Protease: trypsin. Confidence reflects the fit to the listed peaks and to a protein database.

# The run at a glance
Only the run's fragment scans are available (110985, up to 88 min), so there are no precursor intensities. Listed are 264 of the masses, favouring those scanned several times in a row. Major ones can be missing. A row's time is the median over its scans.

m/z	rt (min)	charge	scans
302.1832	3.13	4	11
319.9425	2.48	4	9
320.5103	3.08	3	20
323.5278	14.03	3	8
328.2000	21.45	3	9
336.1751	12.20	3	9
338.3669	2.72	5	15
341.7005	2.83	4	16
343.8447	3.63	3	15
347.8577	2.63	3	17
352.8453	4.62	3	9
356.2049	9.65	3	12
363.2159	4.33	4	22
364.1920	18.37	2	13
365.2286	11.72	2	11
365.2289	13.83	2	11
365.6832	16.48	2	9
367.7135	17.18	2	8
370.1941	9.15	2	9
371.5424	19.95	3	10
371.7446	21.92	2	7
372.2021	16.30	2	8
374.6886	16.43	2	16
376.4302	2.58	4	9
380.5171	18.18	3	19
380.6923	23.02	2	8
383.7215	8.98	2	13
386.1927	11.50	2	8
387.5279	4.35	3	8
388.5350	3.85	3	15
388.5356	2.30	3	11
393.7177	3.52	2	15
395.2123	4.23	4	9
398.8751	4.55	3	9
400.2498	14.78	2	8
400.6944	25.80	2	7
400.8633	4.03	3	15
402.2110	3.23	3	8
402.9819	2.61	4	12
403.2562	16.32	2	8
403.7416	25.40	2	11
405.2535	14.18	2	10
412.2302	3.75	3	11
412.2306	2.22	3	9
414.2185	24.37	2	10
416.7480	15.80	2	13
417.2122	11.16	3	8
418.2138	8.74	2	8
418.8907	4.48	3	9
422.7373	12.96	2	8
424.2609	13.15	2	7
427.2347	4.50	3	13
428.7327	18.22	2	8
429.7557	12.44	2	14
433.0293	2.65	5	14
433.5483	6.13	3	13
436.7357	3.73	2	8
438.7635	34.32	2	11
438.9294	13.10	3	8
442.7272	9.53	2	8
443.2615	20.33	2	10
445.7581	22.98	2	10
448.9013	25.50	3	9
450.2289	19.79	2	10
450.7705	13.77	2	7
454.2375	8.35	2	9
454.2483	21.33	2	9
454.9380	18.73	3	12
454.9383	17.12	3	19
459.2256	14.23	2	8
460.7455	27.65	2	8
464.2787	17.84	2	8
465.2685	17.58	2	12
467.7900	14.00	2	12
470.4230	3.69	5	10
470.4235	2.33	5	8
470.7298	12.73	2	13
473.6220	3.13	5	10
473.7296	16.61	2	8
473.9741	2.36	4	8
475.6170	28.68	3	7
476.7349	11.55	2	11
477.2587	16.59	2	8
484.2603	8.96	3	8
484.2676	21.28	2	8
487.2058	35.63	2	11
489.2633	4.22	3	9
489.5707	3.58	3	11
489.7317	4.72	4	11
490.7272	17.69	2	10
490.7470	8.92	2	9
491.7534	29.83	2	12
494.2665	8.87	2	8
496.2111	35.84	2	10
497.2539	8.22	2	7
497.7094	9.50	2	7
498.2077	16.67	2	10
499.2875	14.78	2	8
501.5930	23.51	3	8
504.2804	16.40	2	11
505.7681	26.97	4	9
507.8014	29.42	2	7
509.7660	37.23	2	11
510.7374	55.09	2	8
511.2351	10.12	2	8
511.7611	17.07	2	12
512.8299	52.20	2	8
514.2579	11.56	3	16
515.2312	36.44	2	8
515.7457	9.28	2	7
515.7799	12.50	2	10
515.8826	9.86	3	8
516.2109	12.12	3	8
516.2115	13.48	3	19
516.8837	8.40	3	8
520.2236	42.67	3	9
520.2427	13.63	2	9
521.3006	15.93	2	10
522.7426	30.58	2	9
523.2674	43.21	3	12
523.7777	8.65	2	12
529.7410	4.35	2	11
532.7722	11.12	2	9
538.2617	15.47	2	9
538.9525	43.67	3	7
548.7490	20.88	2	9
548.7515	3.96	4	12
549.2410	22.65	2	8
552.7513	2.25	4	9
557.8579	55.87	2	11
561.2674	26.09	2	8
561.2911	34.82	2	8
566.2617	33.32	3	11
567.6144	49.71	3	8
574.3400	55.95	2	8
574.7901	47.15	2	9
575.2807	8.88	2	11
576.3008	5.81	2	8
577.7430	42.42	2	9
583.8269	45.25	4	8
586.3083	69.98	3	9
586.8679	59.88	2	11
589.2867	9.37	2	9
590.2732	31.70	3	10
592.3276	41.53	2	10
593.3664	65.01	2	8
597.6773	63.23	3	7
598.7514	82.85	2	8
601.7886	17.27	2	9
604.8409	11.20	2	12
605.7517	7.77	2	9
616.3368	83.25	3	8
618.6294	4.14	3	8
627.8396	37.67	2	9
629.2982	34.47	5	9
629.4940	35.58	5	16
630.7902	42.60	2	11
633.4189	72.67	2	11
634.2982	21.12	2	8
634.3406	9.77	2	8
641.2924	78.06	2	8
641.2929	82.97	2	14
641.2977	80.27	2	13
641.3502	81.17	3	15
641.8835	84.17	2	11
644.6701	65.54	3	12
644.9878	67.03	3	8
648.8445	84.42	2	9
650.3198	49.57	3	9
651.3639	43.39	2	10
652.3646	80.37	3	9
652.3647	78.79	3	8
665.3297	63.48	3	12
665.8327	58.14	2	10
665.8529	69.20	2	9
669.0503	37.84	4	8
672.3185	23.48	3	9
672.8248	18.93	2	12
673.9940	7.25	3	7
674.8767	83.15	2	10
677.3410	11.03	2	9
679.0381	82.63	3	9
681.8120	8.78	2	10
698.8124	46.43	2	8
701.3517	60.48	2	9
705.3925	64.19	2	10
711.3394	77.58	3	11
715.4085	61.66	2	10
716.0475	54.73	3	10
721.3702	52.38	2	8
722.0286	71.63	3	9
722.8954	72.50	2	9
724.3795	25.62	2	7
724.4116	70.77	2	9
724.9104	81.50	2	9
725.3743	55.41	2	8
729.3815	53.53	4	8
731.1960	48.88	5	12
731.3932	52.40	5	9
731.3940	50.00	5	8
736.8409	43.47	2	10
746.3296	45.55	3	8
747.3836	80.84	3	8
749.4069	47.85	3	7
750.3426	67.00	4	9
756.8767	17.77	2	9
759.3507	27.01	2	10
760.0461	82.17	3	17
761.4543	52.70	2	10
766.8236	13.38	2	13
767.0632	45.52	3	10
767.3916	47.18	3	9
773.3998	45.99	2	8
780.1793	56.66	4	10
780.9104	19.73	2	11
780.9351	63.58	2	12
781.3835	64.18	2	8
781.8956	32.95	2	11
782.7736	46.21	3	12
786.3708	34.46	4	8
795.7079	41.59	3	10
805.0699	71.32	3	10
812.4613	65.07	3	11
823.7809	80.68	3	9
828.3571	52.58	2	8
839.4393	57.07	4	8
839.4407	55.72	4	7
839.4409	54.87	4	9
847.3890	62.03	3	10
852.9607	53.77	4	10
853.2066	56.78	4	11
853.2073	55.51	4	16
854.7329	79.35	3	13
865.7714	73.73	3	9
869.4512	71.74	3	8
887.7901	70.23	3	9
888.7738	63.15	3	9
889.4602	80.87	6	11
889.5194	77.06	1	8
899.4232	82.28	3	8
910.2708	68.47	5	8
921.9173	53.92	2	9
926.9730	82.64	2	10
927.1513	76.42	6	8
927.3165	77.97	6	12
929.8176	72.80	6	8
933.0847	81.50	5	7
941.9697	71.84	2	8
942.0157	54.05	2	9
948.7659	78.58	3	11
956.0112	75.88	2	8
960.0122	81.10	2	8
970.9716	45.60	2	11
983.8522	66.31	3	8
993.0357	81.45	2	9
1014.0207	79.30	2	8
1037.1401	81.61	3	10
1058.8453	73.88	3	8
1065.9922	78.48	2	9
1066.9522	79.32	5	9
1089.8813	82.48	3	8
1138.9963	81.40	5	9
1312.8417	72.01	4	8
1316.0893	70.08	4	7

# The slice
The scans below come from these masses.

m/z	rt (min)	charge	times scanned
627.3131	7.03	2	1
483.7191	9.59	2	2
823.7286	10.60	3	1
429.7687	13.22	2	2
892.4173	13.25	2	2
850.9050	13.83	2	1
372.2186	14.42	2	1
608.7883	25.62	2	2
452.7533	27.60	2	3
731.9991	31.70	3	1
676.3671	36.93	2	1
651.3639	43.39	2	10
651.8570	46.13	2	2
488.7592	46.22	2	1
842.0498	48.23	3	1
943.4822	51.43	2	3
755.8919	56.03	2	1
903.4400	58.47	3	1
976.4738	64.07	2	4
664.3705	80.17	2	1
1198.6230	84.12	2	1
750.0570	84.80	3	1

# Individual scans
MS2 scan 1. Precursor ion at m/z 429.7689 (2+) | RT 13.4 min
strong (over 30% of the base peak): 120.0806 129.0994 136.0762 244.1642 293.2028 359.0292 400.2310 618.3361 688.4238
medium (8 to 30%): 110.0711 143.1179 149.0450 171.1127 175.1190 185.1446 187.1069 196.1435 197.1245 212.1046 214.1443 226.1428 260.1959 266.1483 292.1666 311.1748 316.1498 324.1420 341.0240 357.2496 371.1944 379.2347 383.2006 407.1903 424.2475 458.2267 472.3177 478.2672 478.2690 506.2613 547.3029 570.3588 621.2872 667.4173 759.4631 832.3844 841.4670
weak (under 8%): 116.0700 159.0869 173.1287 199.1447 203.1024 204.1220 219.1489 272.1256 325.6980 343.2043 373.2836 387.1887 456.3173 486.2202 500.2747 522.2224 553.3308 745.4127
Suggested sequence: VASEVLIK (likely, 65%)
Fragment assignments: a_2 143.12; b_2 171.11; y_2 260.20; y_3 373.28; b_4 387.19; y_6 688.42; y_7 759.46

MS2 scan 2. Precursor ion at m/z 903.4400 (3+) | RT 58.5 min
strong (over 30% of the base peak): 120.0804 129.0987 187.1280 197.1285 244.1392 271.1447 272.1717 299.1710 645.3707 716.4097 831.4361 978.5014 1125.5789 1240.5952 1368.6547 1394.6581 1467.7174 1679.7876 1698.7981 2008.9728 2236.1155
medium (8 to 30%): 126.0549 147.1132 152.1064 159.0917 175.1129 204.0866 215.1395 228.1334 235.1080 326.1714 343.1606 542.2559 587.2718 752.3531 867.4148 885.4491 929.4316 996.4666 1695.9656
Suggested sequence: LTEENIDNLAQVQDFFDATSGKPR (near certain, 99%)
Fragment assignments: imm. F 120.08; b_2-H2O 197.13; b_2 215.14; internal NI 228.13; y_2 272.17; internal NLA 299.17; b_3-H2O 326.17; internal NID 343.16; b_5 587.27; y_6 645.37; y_7 716.41; y_8 831.44; b_8 929.43; y_9 978.50; y_18-NH3²⁺ 996.47; y_10 1125.58; y_11 1240.60; y_12 1368.65; y_13 1467.72; y_18 2008.97; y_20 2236.12

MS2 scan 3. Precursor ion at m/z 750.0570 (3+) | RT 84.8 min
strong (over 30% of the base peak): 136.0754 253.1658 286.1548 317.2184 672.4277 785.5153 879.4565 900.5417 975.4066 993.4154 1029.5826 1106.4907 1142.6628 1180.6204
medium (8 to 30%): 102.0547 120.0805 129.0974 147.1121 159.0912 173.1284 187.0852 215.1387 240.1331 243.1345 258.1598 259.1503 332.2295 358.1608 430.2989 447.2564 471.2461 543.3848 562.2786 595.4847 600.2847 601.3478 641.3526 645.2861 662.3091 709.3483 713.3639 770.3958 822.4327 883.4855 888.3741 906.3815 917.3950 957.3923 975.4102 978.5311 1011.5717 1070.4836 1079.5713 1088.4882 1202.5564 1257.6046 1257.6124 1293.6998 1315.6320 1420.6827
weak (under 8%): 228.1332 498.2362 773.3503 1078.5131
Suggested sequence: EKEEFQDSILEDLELLGIK (near certain, 99%)
Fragment assignments: a_1 102.05; imm. F 120.08; y_1 147.11; internal LE-CO 215.14; b_2-H2O 240.13; internal LE 243.13; y_3 317.22; internal LED 358.16; y_4 430.30; internal ILED 471.25; y_5 543.38; b_5-H2O 645.29; y_6 672.43; b_6-H2O 773.35; y_7 785.52; b_7-H2O 888.37; y_8 900.54; b_7 906.38; b_8-H2O 975.41; b_8 993.42; y_9-H2O 1011.57; y_9 1029.58; b_9-H2O 1088.49; b_9 1106.49; y_10 1142.66; b_10-NH3 1202.56
Probable co-eluting peptide: VWLSFTHDTDILNYLTTVGLFDDGKK (4+, m/z 750.38): b_2 286.15; y_3 332.23; y_4 447.26; y_5 562.28; y_6 709.35; y_7 822.43; y_8 879.46; y_10 1079.57; y_11 1180.62; y_12 1293.70; b_11 1315.63

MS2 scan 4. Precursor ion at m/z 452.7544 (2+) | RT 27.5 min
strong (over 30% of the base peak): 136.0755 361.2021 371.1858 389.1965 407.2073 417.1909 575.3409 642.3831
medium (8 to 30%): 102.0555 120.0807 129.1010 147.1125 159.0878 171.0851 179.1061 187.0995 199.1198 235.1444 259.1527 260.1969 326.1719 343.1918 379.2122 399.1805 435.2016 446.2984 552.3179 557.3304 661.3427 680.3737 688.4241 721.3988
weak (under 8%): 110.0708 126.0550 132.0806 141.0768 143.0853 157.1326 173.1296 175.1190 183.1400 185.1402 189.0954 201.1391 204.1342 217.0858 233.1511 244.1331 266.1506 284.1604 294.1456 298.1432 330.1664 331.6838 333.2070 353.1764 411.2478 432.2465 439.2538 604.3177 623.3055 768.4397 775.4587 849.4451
Suggested sequence: ESLESVLK (near certain, 99%)
Fragment assignments: a_1 102.06; y_1-H2O 129.10; y_1 147.11; y_2 260.20; b_3 330.17; y_4 446.30; y_5-H2O 557.33; y_5 575.34; y_6 688.42; y_7 775.46

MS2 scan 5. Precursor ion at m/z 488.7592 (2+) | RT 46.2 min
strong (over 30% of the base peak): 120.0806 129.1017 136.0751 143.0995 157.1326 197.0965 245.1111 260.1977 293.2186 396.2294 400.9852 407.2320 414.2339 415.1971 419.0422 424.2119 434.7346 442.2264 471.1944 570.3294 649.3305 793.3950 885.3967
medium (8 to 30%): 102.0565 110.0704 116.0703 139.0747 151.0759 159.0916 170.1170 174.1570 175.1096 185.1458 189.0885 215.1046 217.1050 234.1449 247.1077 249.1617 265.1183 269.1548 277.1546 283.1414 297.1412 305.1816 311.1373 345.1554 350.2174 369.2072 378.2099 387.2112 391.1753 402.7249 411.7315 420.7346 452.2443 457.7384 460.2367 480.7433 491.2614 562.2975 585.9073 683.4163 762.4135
Suggested sequence: [+42.0106]-TALSAWASK (very likely, 90%)
Fragment assignments: a_1 116.07; y_1-H2O 129.10; imm. W 159.09; b_2 215.10; y_2 234.14; y_3 305.18; y_4 491.26; y_5 562.30; y_6 649.33; y_7 762.41

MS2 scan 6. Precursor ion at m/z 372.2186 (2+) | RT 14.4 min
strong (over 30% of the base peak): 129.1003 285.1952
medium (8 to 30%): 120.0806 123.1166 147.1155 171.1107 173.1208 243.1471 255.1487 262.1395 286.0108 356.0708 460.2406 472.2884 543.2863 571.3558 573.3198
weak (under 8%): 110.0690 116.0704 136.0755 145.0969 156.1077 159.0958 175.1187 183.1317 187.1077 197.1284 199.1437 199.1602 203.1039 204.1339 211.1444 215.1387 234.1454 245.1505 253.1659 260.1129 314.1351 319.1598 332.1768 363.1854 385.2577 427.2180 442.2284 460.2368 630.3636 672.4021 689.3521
Suggested sequence: GLLPTDK (near certain, 98%)
Fragment assignments: y_1-H2O 129.10; y_1 147.12; b_2 171.11; y_2 262.14; y_3 363.19; y_4-H2O 442.23; y_4 460.24; y_5 573.32

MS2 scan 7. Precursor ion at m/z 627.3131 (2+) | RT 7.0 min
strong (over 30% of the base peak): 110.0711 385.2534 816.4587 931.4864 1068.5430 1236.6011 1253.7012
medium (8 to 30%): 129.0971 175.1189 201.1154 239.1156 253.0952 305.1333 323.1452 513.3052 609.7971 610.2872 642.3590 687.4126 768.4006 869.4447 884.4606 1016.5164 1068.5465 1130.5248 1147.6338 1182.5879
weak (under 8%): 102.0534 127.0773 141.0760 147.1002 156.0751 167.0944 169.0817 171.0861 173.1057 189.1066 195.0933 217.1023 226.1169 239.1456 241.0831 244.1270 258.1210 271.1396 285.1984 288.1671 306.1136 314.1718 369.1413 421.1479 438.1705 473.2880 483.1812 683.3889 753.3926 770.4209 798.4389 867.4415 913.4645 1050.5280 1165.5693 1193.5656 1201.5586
Suggested sequence: ANHDEITNAIR (near certain, 99%)
Fragment assignments: imm. E 102.05; imm. H 110.07; y_1 175.12; b_3-H2O 305.13; b_3 323.15; b_4-NH3 421.15; b_4 438.17; y_4 473.29; y_6 687.41; y_7-H2O 798.44; y_7 816.46; y_8-H2O 913.46; y_8 931.49; y_9-H2O 1050.53; y_9 1068.54; y_10-NH3 1165.57; y_10 1182.59

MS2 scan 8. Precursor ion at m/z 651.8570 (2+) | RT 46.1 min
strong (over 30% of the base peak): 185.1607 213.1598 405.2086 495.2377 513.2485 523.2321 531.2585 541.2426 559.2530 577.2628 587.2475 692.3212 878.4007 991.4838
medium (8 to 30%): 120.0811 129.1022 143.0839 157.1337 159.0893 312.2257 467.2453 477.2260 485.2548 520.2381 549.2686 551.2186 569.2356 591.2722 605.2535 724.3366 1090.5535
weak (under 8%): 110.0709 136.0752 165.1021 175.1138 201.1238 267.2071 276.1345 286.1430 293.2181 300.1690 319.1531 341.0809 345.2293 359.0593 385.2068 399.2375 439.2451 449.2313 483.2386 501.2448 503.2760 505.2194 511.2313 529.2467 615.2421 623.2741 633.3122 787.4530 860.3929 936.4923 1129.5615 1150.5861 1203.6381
Suggested sequence: VLVLWTAN[+0.9840]TER (very likely, 95%); alternatively VIVLWTAN[+0.9840]TER (long shot, 5%)
I/L variants: identical fragment masses.
Fragment assignments (top candidate): imm. W 159.09; b_2 213.16; b_3 312.23; internal VLW 399.24; y_3 405.21; y_4 520.24; y_5 591.27; y_6 692.32; y_7-H2O 860.39; y_7 878.40; y_8 991.48; y_9 1090.55; y_10 1203.64

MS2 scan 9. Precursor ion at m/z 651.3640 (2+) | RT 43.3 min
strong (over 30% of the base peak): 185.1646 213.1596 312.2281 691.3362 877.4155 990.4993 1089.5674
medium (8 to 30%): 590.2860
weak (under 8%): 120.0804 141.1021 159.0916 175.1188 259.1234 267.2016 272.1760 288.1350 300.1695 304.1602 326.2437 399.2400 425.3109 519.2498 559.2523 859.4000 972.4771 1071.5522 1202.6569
Against scan 8, the neutral mass is about 0.99 Da lighter. Shared peaks include scan 8's b_2 and b_3. Moved by the same mass: that scan's y_4 to 519.25, y_5 to 590.29, y_6 to 691.34, y_7 to 877.42, y_8 to 990.50.
Suggested sequence: VLVLWTANTER (very likely, 95%)
Fragment assignments: imm. W 159.09; y_1 175.12; a_2 185.16; b_2 213.16; internal LW-CO 272.18; internal WT 288.14; internal LW 300.17; y_2 304.16; b_3 312.23; internal LVL 326.24; internal VLW 399.24; b_4 425.31; y_4 519.25; y_5 590.29; y_6 691.34; y_7-H2O 859.40; y_7 877.42; y_8 990.50; y_9-H2O 1071.55; y_9 1089.57; y_10 1202.66

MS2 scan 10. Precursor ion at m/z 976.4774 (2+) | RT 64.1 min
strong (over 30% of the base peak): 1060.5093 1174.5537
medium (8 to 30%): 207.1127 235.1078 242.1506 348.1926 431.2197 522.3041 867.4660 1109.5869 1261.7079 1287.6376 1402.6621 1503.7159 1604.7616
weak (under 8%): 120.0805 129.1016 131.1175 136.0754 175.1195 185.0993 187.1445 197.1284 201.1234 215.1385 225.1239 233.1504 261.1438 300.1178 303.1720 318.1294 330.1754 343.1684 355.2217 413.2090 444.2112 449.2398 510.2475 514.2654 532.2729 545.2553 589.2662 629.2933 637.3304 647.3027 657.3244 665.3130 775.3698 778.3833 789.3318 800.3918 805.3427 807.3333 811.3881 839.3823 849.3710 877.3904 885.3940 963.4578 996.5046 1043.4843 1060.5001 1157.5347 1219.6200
Suggested sequence: SFITTDLNPYYDSFIR (near certain, 99%)
Fragment assignments: imm. F 120.08; imm. Y 136.08; y_1 175.12; internal IT-CO 187.14; internal IT-H2O 197.13; a_2 207.11; internal IT 215.14; b_2 235.11; internal TTD-H2O 300.12; internal TTD 318.13; b_3 348.19; internal TDLN 444.21; b_4 449.24; y_4 522.30; b_5-H2O 532.27; y_5 637.33; b_6-H2O 647.30; b_6 665.31; y_6 800.39; y_7 963.46; y_8-NH3 1043.48; y_8 1060.51; y_9-NH3 1157.53; y_9 1174.55; y_10 1287.64; y_11 1402.66; y_12 1503.72; y_13 1604.76

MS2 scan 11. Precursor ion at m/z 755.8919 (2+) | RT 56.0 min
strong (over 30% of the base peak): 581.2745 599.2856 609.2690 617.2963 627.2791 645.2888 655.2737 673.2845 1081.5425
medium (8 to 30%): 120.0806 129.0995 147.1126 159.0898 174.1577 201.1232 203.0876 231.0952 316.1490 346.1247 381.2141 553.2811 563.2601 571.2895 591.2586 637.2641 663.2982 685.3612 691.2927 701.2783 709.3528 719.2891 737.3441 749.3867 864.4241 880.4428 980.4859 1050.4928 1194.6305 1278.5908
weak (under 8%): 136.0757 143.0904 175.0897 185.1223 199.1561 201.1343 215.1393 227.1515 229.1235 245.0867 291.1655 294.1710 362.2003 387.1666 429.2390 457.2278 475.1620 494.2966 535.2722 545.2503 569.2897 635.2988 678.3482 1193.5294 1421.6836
Suggested sequence: SDILTDEEILSFK via the M+1 peak (likely, 80%)
Fragment assignments: imm. F 120.08; y_1 147.11; b_3 316.15; y_3 381.21; b_4 429.24; y_4 494.30; y_8 980.49; y_9 1081.54; y_10 1194.63

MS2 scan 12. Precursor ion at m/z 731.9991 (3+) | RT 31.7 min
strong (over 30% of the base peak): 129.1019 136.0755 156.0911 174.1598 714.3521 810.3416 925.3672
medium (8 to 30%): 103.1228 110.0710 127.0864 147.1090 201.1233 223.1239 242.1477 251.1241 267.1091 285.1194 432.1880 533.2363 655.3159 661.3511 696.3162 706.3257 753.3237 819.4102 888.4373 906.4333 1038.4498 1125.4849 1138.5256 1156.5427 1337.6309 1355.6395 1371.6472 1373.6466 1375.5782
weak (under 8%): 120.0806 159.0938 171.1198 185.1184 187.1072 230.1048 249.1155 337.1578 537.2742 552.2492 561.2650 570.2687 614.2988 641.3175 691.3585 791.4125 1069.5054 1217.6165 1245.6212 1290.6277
Suggested sequence: GPSQAQHISYSLDGGYTFEH (near certain, 99%)
Fragment assignments: imm. H 110.07; imm. F 120.08; a_2 127.09; imm. Y 136.08; internal IS 201.12; y_2-H2O 267.11; y_2 285.12; y_3 432.19; y_4 533.24; b_7 706.33; y_6 753.32; a_8 791.41; y_7 810.34; b_8 819.41; b_9-H2O 888.44; y_8 925.37; y_9 1038.45; b_10 1069.51; y_10 1125.48; b_11-H2O 1138.53; b_11 1156.54; y_12 1375.58

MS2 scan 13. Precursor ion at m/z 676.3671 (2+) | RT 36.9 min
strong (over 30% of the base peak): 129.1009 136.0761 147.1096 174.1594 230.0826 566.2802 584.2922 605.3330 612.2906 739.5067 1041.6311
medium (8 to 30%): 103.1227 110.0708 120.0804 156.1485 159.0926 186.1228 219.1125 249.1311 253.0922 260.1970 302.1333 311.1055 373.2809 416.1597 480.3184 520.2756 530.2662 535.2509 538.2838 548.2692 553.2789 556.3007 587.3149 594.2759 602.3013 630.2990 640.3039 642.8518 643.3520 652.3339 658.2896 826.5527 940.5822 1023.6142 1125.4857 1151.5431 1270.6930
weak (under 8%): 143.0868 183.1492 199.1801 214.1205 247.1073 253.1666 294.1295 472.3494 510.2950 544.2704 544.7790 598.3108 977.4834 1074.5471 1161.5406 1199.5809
Suggested sequence: YM[+15.9949]TNSPGLVLIK (likely, 80%); alternatively YM[+15.9949]TNSPGLVLLK (long shot, 20%)
I/L variants: identical fragment masses.
Fragment assignments (top candidate): y_1-H2O 129.10; imm. Y 136.08; b_2-CH4SO 247.11; y_2 260.20; b_2 311.11; y_3 373.28; y_4 472.35; internal PGLVL 480.32; y_7 739.51; y_9 940.58; y_10-H2O 1023.61; y_10 1041.63

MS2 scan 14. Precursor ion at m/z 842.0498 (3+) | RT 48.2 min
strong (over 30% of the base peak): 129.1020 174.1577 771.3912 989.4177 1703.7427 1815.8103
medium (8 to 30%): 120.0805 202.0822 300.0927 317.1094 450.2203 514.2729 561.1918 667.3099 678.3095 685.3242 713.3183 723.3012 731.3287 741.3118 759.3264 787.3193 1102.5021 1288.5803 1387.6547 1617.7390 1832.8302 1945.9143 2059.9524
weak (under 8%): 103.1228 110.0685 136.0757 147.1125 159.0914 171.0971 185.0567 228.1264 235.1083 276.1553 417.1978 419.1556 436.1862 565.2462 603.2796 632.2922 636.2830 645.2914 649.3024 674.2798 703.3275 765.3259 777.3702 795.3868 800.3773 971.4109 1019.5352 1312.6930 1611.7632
Suggested sequence: SNDFNLQSTEVWLHSEADSSEK via the M+1 peak (near certain, 99%)
Fragment assignments: imm. F 120.08; y_1-H2O 129.10; y_1 147.11; imm. W 159.09; b_2-NH3 185.06; b_2 202.08; y_2 276.16; b_3 317.11; internal STEV 417.20; y_4 450.22; b_5-NH3 561.19; y_5 565.25; y_6 636.28; b_6-NH3 674.28; y_12-H2O²⁺ 685.32; y_7 765.33; y_9-H2O 971.41; y_9 989.42; y_10 1102.50; y_11 1288.58; y_12 1387.65; y_14 1617.74; y_16-NH3 1815.81; y_16 1832.83; y_17 1945.91; y_18 2059.95

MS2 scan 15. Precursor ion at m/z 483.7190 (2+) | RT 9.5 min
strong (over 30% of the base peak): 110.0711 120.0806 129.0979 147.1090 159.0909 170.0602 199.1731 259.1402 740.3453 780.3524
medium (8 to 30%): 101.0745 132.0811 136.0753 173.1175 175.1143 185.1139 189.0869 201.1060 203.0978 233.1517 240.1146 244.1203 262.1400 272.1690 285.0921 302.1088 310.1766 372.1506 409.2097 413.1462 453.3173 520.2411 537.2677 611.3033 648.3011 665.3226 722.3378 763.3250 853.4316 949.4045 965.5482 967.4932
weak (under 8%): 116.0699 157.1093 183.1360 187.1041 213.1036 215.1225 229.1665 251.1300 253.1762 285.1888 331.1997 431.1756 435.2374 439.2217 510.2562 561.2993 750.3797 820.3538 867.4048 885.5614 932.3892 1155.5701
Suggested sequence: WDQQFDK (near certain, 99%)
Fragment assignments: imm. F 120.08; imm. W 159.09; y_2 262.14; b_2 302.11; internal DQQ 372.15; y_3 409.21; b_3-NH3 413.15; y_4-NH3 520.24; y_4 537.27; y_5-NH3 648.30; y_5 665.32; y_6-NH3 763.33; y_6 780.35
Probable co-eluting peptide: LLETAEYK (2+, m/z 483.76): y_2 310.18; y_3 439.22; y_4 510.26; y_5 611.30; y_6 740.35; y_7 853.43

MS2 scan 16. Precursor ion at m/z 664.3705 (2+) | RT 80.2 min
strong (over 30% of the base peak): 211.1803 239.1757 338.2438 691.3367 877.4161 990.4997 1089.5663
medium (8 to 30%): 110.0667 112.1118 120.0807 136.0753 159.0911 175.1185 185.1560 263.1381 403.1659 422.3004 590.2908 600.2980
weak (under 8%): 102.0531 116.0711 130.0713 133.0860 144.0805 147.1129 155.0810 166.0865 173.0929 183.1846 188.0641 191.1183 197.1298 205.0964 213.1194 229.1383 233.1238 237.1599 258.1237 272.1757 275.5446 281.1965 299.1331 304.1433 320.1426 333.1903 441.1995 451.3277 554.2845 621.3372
Compared with scan 9, this peptide measures about 26.01 Da heavier. The peaks in common include scan 9's y_1, y_5, y_6, y_7, y_8 and y_9. Moved by the same mass: that scan's b_2 to 239.18, b_3 to 338.24, b_4 to 451.33.
Suggested sequence: [+26.0157]-VLVLWTANTER (very likely, 85%)
Fragment assignments: internal TA-H2O 155.08; imm. W 159.09; internal TA 173.09; y_1 175.12; a_2 211.18; b_2 239.18; b_3 338.24; b_4 451.33; y_5 590.29; y_6 691.34; y_7 877.42; y_8 990.50; y_9 1089.57

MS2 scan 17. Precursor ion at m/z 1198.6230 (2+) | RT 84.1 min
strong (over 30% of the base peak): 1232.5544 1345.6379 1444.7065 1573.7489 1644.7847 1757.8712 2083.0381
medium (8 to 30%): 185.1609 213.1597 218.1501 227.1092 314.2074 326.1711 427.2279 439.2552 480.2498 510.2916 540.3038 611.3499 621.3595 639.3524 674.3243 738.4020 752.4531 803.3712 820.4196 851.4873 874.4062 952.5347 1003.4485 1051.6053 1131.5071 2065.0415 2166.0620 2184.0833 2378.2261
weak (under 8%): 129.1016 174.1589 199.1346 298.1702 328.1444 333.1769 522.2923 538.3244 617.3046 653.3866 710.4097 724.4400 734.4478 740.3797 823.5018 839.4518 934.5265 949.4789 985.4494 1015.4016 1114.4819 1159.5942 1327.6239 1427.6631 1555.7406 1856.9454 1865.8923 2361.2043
Suggested sequence: VLTPEVLAEVITQEAEGHFDAK (near certain, 99%)
Fragment assignments: y_1-H2O 129.10; b_2 213.16; y_2 218.15; b_3 314.21; internal PEV 326.17; y_3 333.18; internal PEVL 439.26; y_4 480.25; internal PEVLA 510.29; b_5-H2O 522.29; b_5 540.30; y_5 617.30; b_6-H2O 621.36; y_6 674.32; b_7-H2O 734.45; b_7 752.45; y_7 803.37; y_8 874.41; b_9-H2O 934.53; b_9 952.53; y_9 1003.45; b_10 1051.61; y_10-NH3 1114.48; y_10 1131.51; y_11 1232.55; y_12-H2O 1327.62; y_12 1345.64; y_13 1444.71; y_14-H2O 1555.74; y_14 1573.75; y_15 1644.78; y_16 1757.87; y_17 1856.95; y_19-H2O 2065.04; y_19 2083.04; y_20-H2O 2166.06; y_20 2184.08

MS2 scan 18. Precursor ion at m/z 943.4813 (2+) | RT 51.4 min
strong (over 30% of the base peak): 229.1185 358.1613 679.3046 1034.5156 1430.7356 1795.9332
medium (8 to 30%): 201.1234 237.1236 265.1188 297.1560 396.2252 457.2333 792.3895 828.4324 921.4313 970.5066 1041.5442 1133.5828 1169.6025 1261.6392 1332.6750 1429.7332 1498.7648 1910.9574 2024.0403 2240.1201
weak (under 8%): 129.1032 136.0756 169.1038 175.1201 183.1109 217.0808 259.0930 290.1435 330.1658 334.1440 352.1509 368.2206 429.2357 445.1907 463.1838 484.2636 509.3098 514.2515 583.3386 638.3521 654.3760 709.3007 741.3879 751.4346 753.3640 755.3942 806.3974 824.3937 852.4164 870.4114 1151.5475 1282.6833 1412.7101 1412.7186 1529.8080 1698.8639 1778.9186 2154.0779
Suggested sequence: VEEVPAQVLELPYEDR (near certain, 99%)
Fragment assignments: imm. Y 136.08; y_1 175.12; a_2 201.12; b_2 229.12; y_2 290.14; internal PAQ 297.16; a_3 330.17; b_3 358.16; internal VPAQ 396.23; a_4 429.24; b_4 457.23; internal PAQVL 509.31; internal PAQVLE 638.35; y_5 679.30; y_6 792.39; y_7 921.43; y_8 1034.52; y_9 1133.58; y_10 1261.64; y_11 1332.68; y_12-NH3 1412.71; y_12 1429.73

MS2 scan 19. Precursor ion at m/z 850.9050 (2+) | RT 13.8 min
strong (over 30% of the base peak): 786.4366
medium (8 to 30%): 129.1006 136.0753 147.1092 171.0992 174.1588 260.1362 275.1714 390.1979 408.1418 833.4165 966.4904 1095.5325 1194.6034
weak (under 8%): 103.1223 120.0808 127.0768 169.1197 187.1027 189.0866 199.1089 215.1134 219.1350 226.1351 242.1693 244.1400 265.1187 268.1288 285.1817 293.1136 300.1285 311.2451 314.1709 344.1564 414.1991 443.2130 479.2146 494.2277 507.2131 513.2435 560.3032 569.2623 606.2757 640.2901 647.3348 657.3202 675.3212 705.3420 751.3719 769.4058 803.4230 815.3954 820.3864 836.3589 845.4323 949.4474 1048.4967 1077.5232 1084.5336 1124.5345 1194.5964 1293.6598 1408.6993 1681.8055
Suggested sequence: YEDVVEYKDDNAIK (near certain, 99%)
Fragment assignments: y_1-H2O 129.10; imm. Y 136.08; a_2 265.12; b_2 293.11; internal DVV 314.17; b_3 408.14; internal DNAI 414.20; internal EDVV 443.21; a_4 479.21; b_4 507.21; y_5 560.30; b_5 606.28; y_11²⁺ 647.33; y_6-H2O 657.32; y_6 675.32; y_7 803.42; y_8-NH3 949.45; y_8 966.49; y_9-H2O 1077.52; y_9 1095.53; y_10 1194.60; y_11 1293.66; y_12 1408.70

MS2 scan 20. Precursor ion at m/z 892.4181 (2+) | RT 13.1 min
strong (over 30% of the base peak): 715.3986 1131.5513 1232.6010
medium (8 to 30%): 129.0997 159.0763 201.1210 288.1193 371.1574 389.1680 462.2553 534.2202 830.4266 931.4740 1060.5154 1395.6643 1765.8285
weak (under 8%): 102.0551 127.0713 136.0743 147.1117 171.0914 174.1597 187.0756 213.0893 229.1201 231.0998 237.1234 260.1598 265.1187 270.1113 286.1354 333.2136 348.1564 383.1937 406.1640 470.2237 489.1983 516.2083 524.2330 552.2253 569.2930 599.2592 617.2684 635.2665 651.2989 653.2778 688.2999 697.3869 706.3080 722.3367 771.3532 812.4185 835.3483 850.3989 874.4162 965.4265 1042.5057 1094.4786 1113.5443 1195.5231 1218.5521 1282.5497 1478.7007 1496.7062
Suggested sequence: TGETYTAETDPGVESVK (near certain, 99%)
Fragment assignments: imm. E 102.06; imm. Y 136.07; y_1 147.11; b_2 159.08; internal DP 213.09; internal ET 231.10; internal TY-CO 237.12; internal TY 265.12; b_3-H2O 270.11; b_3 288.12; y_3 333.21; b_4-H2O 371.16; internal PGVE 383.19; b_4 389.17; y_4 462.26; internal PGVES 470.22; a_5 524.23; b_5-H2O 534.22; b_5 552.23; internal PGVESV 569.29; b_6-H2O 635.27; b_6 653.28; y_7-H2O 697.39; b_7-H2O 706.31; y_7 715.40; y_8-H2O 812.42; y_8 830.43; b_8-H2O 835.35; y_9 931.47; y_10-H2O 1042.51; y_10 1060.52; y_11-H2O 1113.54; y_11 1131.55; y_12 1232.60; y_13 1395.66; y_14-H2O 1478.70; y_14 1496.71
Probable co-eluting peptide: DIGSESTEDQAM[+15.9949]EDIK (2+, m/z 892.38): b_2 229.12; y_5 651.30; y_6 722.34; y_7 850.40; y_8 965.43; y_11 1282.55

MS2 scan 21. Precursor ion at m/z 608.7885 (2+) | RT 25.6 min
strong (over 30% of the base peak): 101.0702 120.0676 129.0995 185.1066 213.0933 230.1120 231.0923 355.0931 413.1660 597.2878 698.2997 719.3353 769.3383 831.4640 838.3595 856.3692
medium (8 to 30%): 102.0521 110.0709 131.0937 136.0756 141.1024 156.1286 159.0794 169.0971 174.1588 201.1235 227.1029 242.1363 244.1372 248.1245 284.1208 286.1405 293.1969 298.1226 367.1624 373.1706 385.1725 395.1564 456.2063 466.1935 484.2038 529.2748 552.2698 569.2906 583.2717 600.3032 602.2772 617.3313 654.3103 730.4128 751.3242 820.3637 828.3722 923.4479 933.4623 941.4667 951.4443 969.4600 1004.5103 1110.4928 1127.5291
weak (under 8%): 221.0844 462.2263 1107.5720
Suggested sequence: APEGELGDSLQT (near certain, 99%)
Fragment assignments: imm. Q 101.07; y_1 120.07; a_2 141.10; b_2 169.10; y_2-H2O 230.11; y_2 248.12; internal LGD 286.14; internal LGDS 373.17; internal PEGE 413.17; a_5 456.21; b_5-H2O 466.19; b_5 484.20; a_6 569.29; internal PEGELG 583.27; b_6 597.29; y_6-H2O 602.28; b_7 654.31; b_8-H2O 751.32; b_8 769.34; a_9 828.37; b_9-H2O 838.36; b_9 856.37; b_10-H2O 951.44; b_10 969.46; y_11-H2O 1127.53

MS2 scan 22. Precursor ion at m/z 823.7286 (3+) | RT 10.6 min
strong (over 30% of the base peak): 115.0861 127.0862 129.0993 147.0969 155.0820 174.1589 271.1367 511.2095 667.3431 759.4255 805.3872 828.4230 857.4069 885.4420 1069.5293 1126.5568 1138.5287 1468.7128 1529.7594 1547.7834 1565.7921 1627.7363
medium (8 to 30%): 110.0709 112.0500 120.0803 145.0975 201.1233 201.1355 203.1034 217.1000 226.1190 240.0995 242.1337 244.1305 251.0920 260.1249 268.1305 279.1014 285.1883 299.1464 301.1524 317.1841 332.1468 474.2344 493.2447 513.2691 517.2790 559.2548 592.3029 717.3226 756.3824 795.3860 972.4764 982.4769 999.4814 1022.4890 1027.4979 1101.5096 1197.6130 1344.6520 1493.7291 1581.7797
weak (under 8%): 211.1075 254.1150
Suggested sequence: unidentified

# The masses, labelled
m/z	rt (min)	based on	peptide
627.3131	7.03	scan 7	ANHDEITNAIR
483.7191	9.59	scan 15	WDQQFDK
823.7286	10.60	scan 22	unlabelled
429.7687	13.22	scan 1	VASEVLIK (uncertain)
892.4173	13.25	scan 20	TGETYTAETDPGVESVK
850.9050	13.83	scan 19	YEDVVEYKDDNAIK
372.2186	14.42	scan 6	GLLPTDK
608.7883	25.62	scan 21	APEGELGDSLQT
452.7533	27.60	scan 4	ESLESVLK
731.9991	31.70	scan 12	GPSQAQHISYSLDGGYTFEH
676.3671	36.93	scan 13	YM[+15.9949]TNSPGLVLIK (I or L uncertain)
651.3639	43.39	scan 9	VLVLWTANTER
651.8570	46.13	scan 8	VLVLWTAN[+0.9840]TER
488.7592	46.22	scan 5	[+42.0106]-TALSAWASK
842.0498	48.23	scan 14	SNDFNLQSTEVWLHSEADSSEK via the M+1 peak
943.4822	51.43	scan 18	VEEVPAQVLELPYEDR
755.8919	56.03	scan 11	SDILTDEEILSFK via the M+1 peak (uncertain)
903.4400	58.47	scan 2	LTEENIDNLAQVQDFFDATSGKPR
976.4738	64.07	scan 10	SFITTDLNPYYDSFIR
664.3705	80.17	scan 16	[+26.0157]-VLVLWTANTER
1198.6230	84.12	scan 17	VLTPEVLAEVITQEAEGHFDAK
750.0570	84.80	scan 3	EKEEFQDSILEDLELLGIK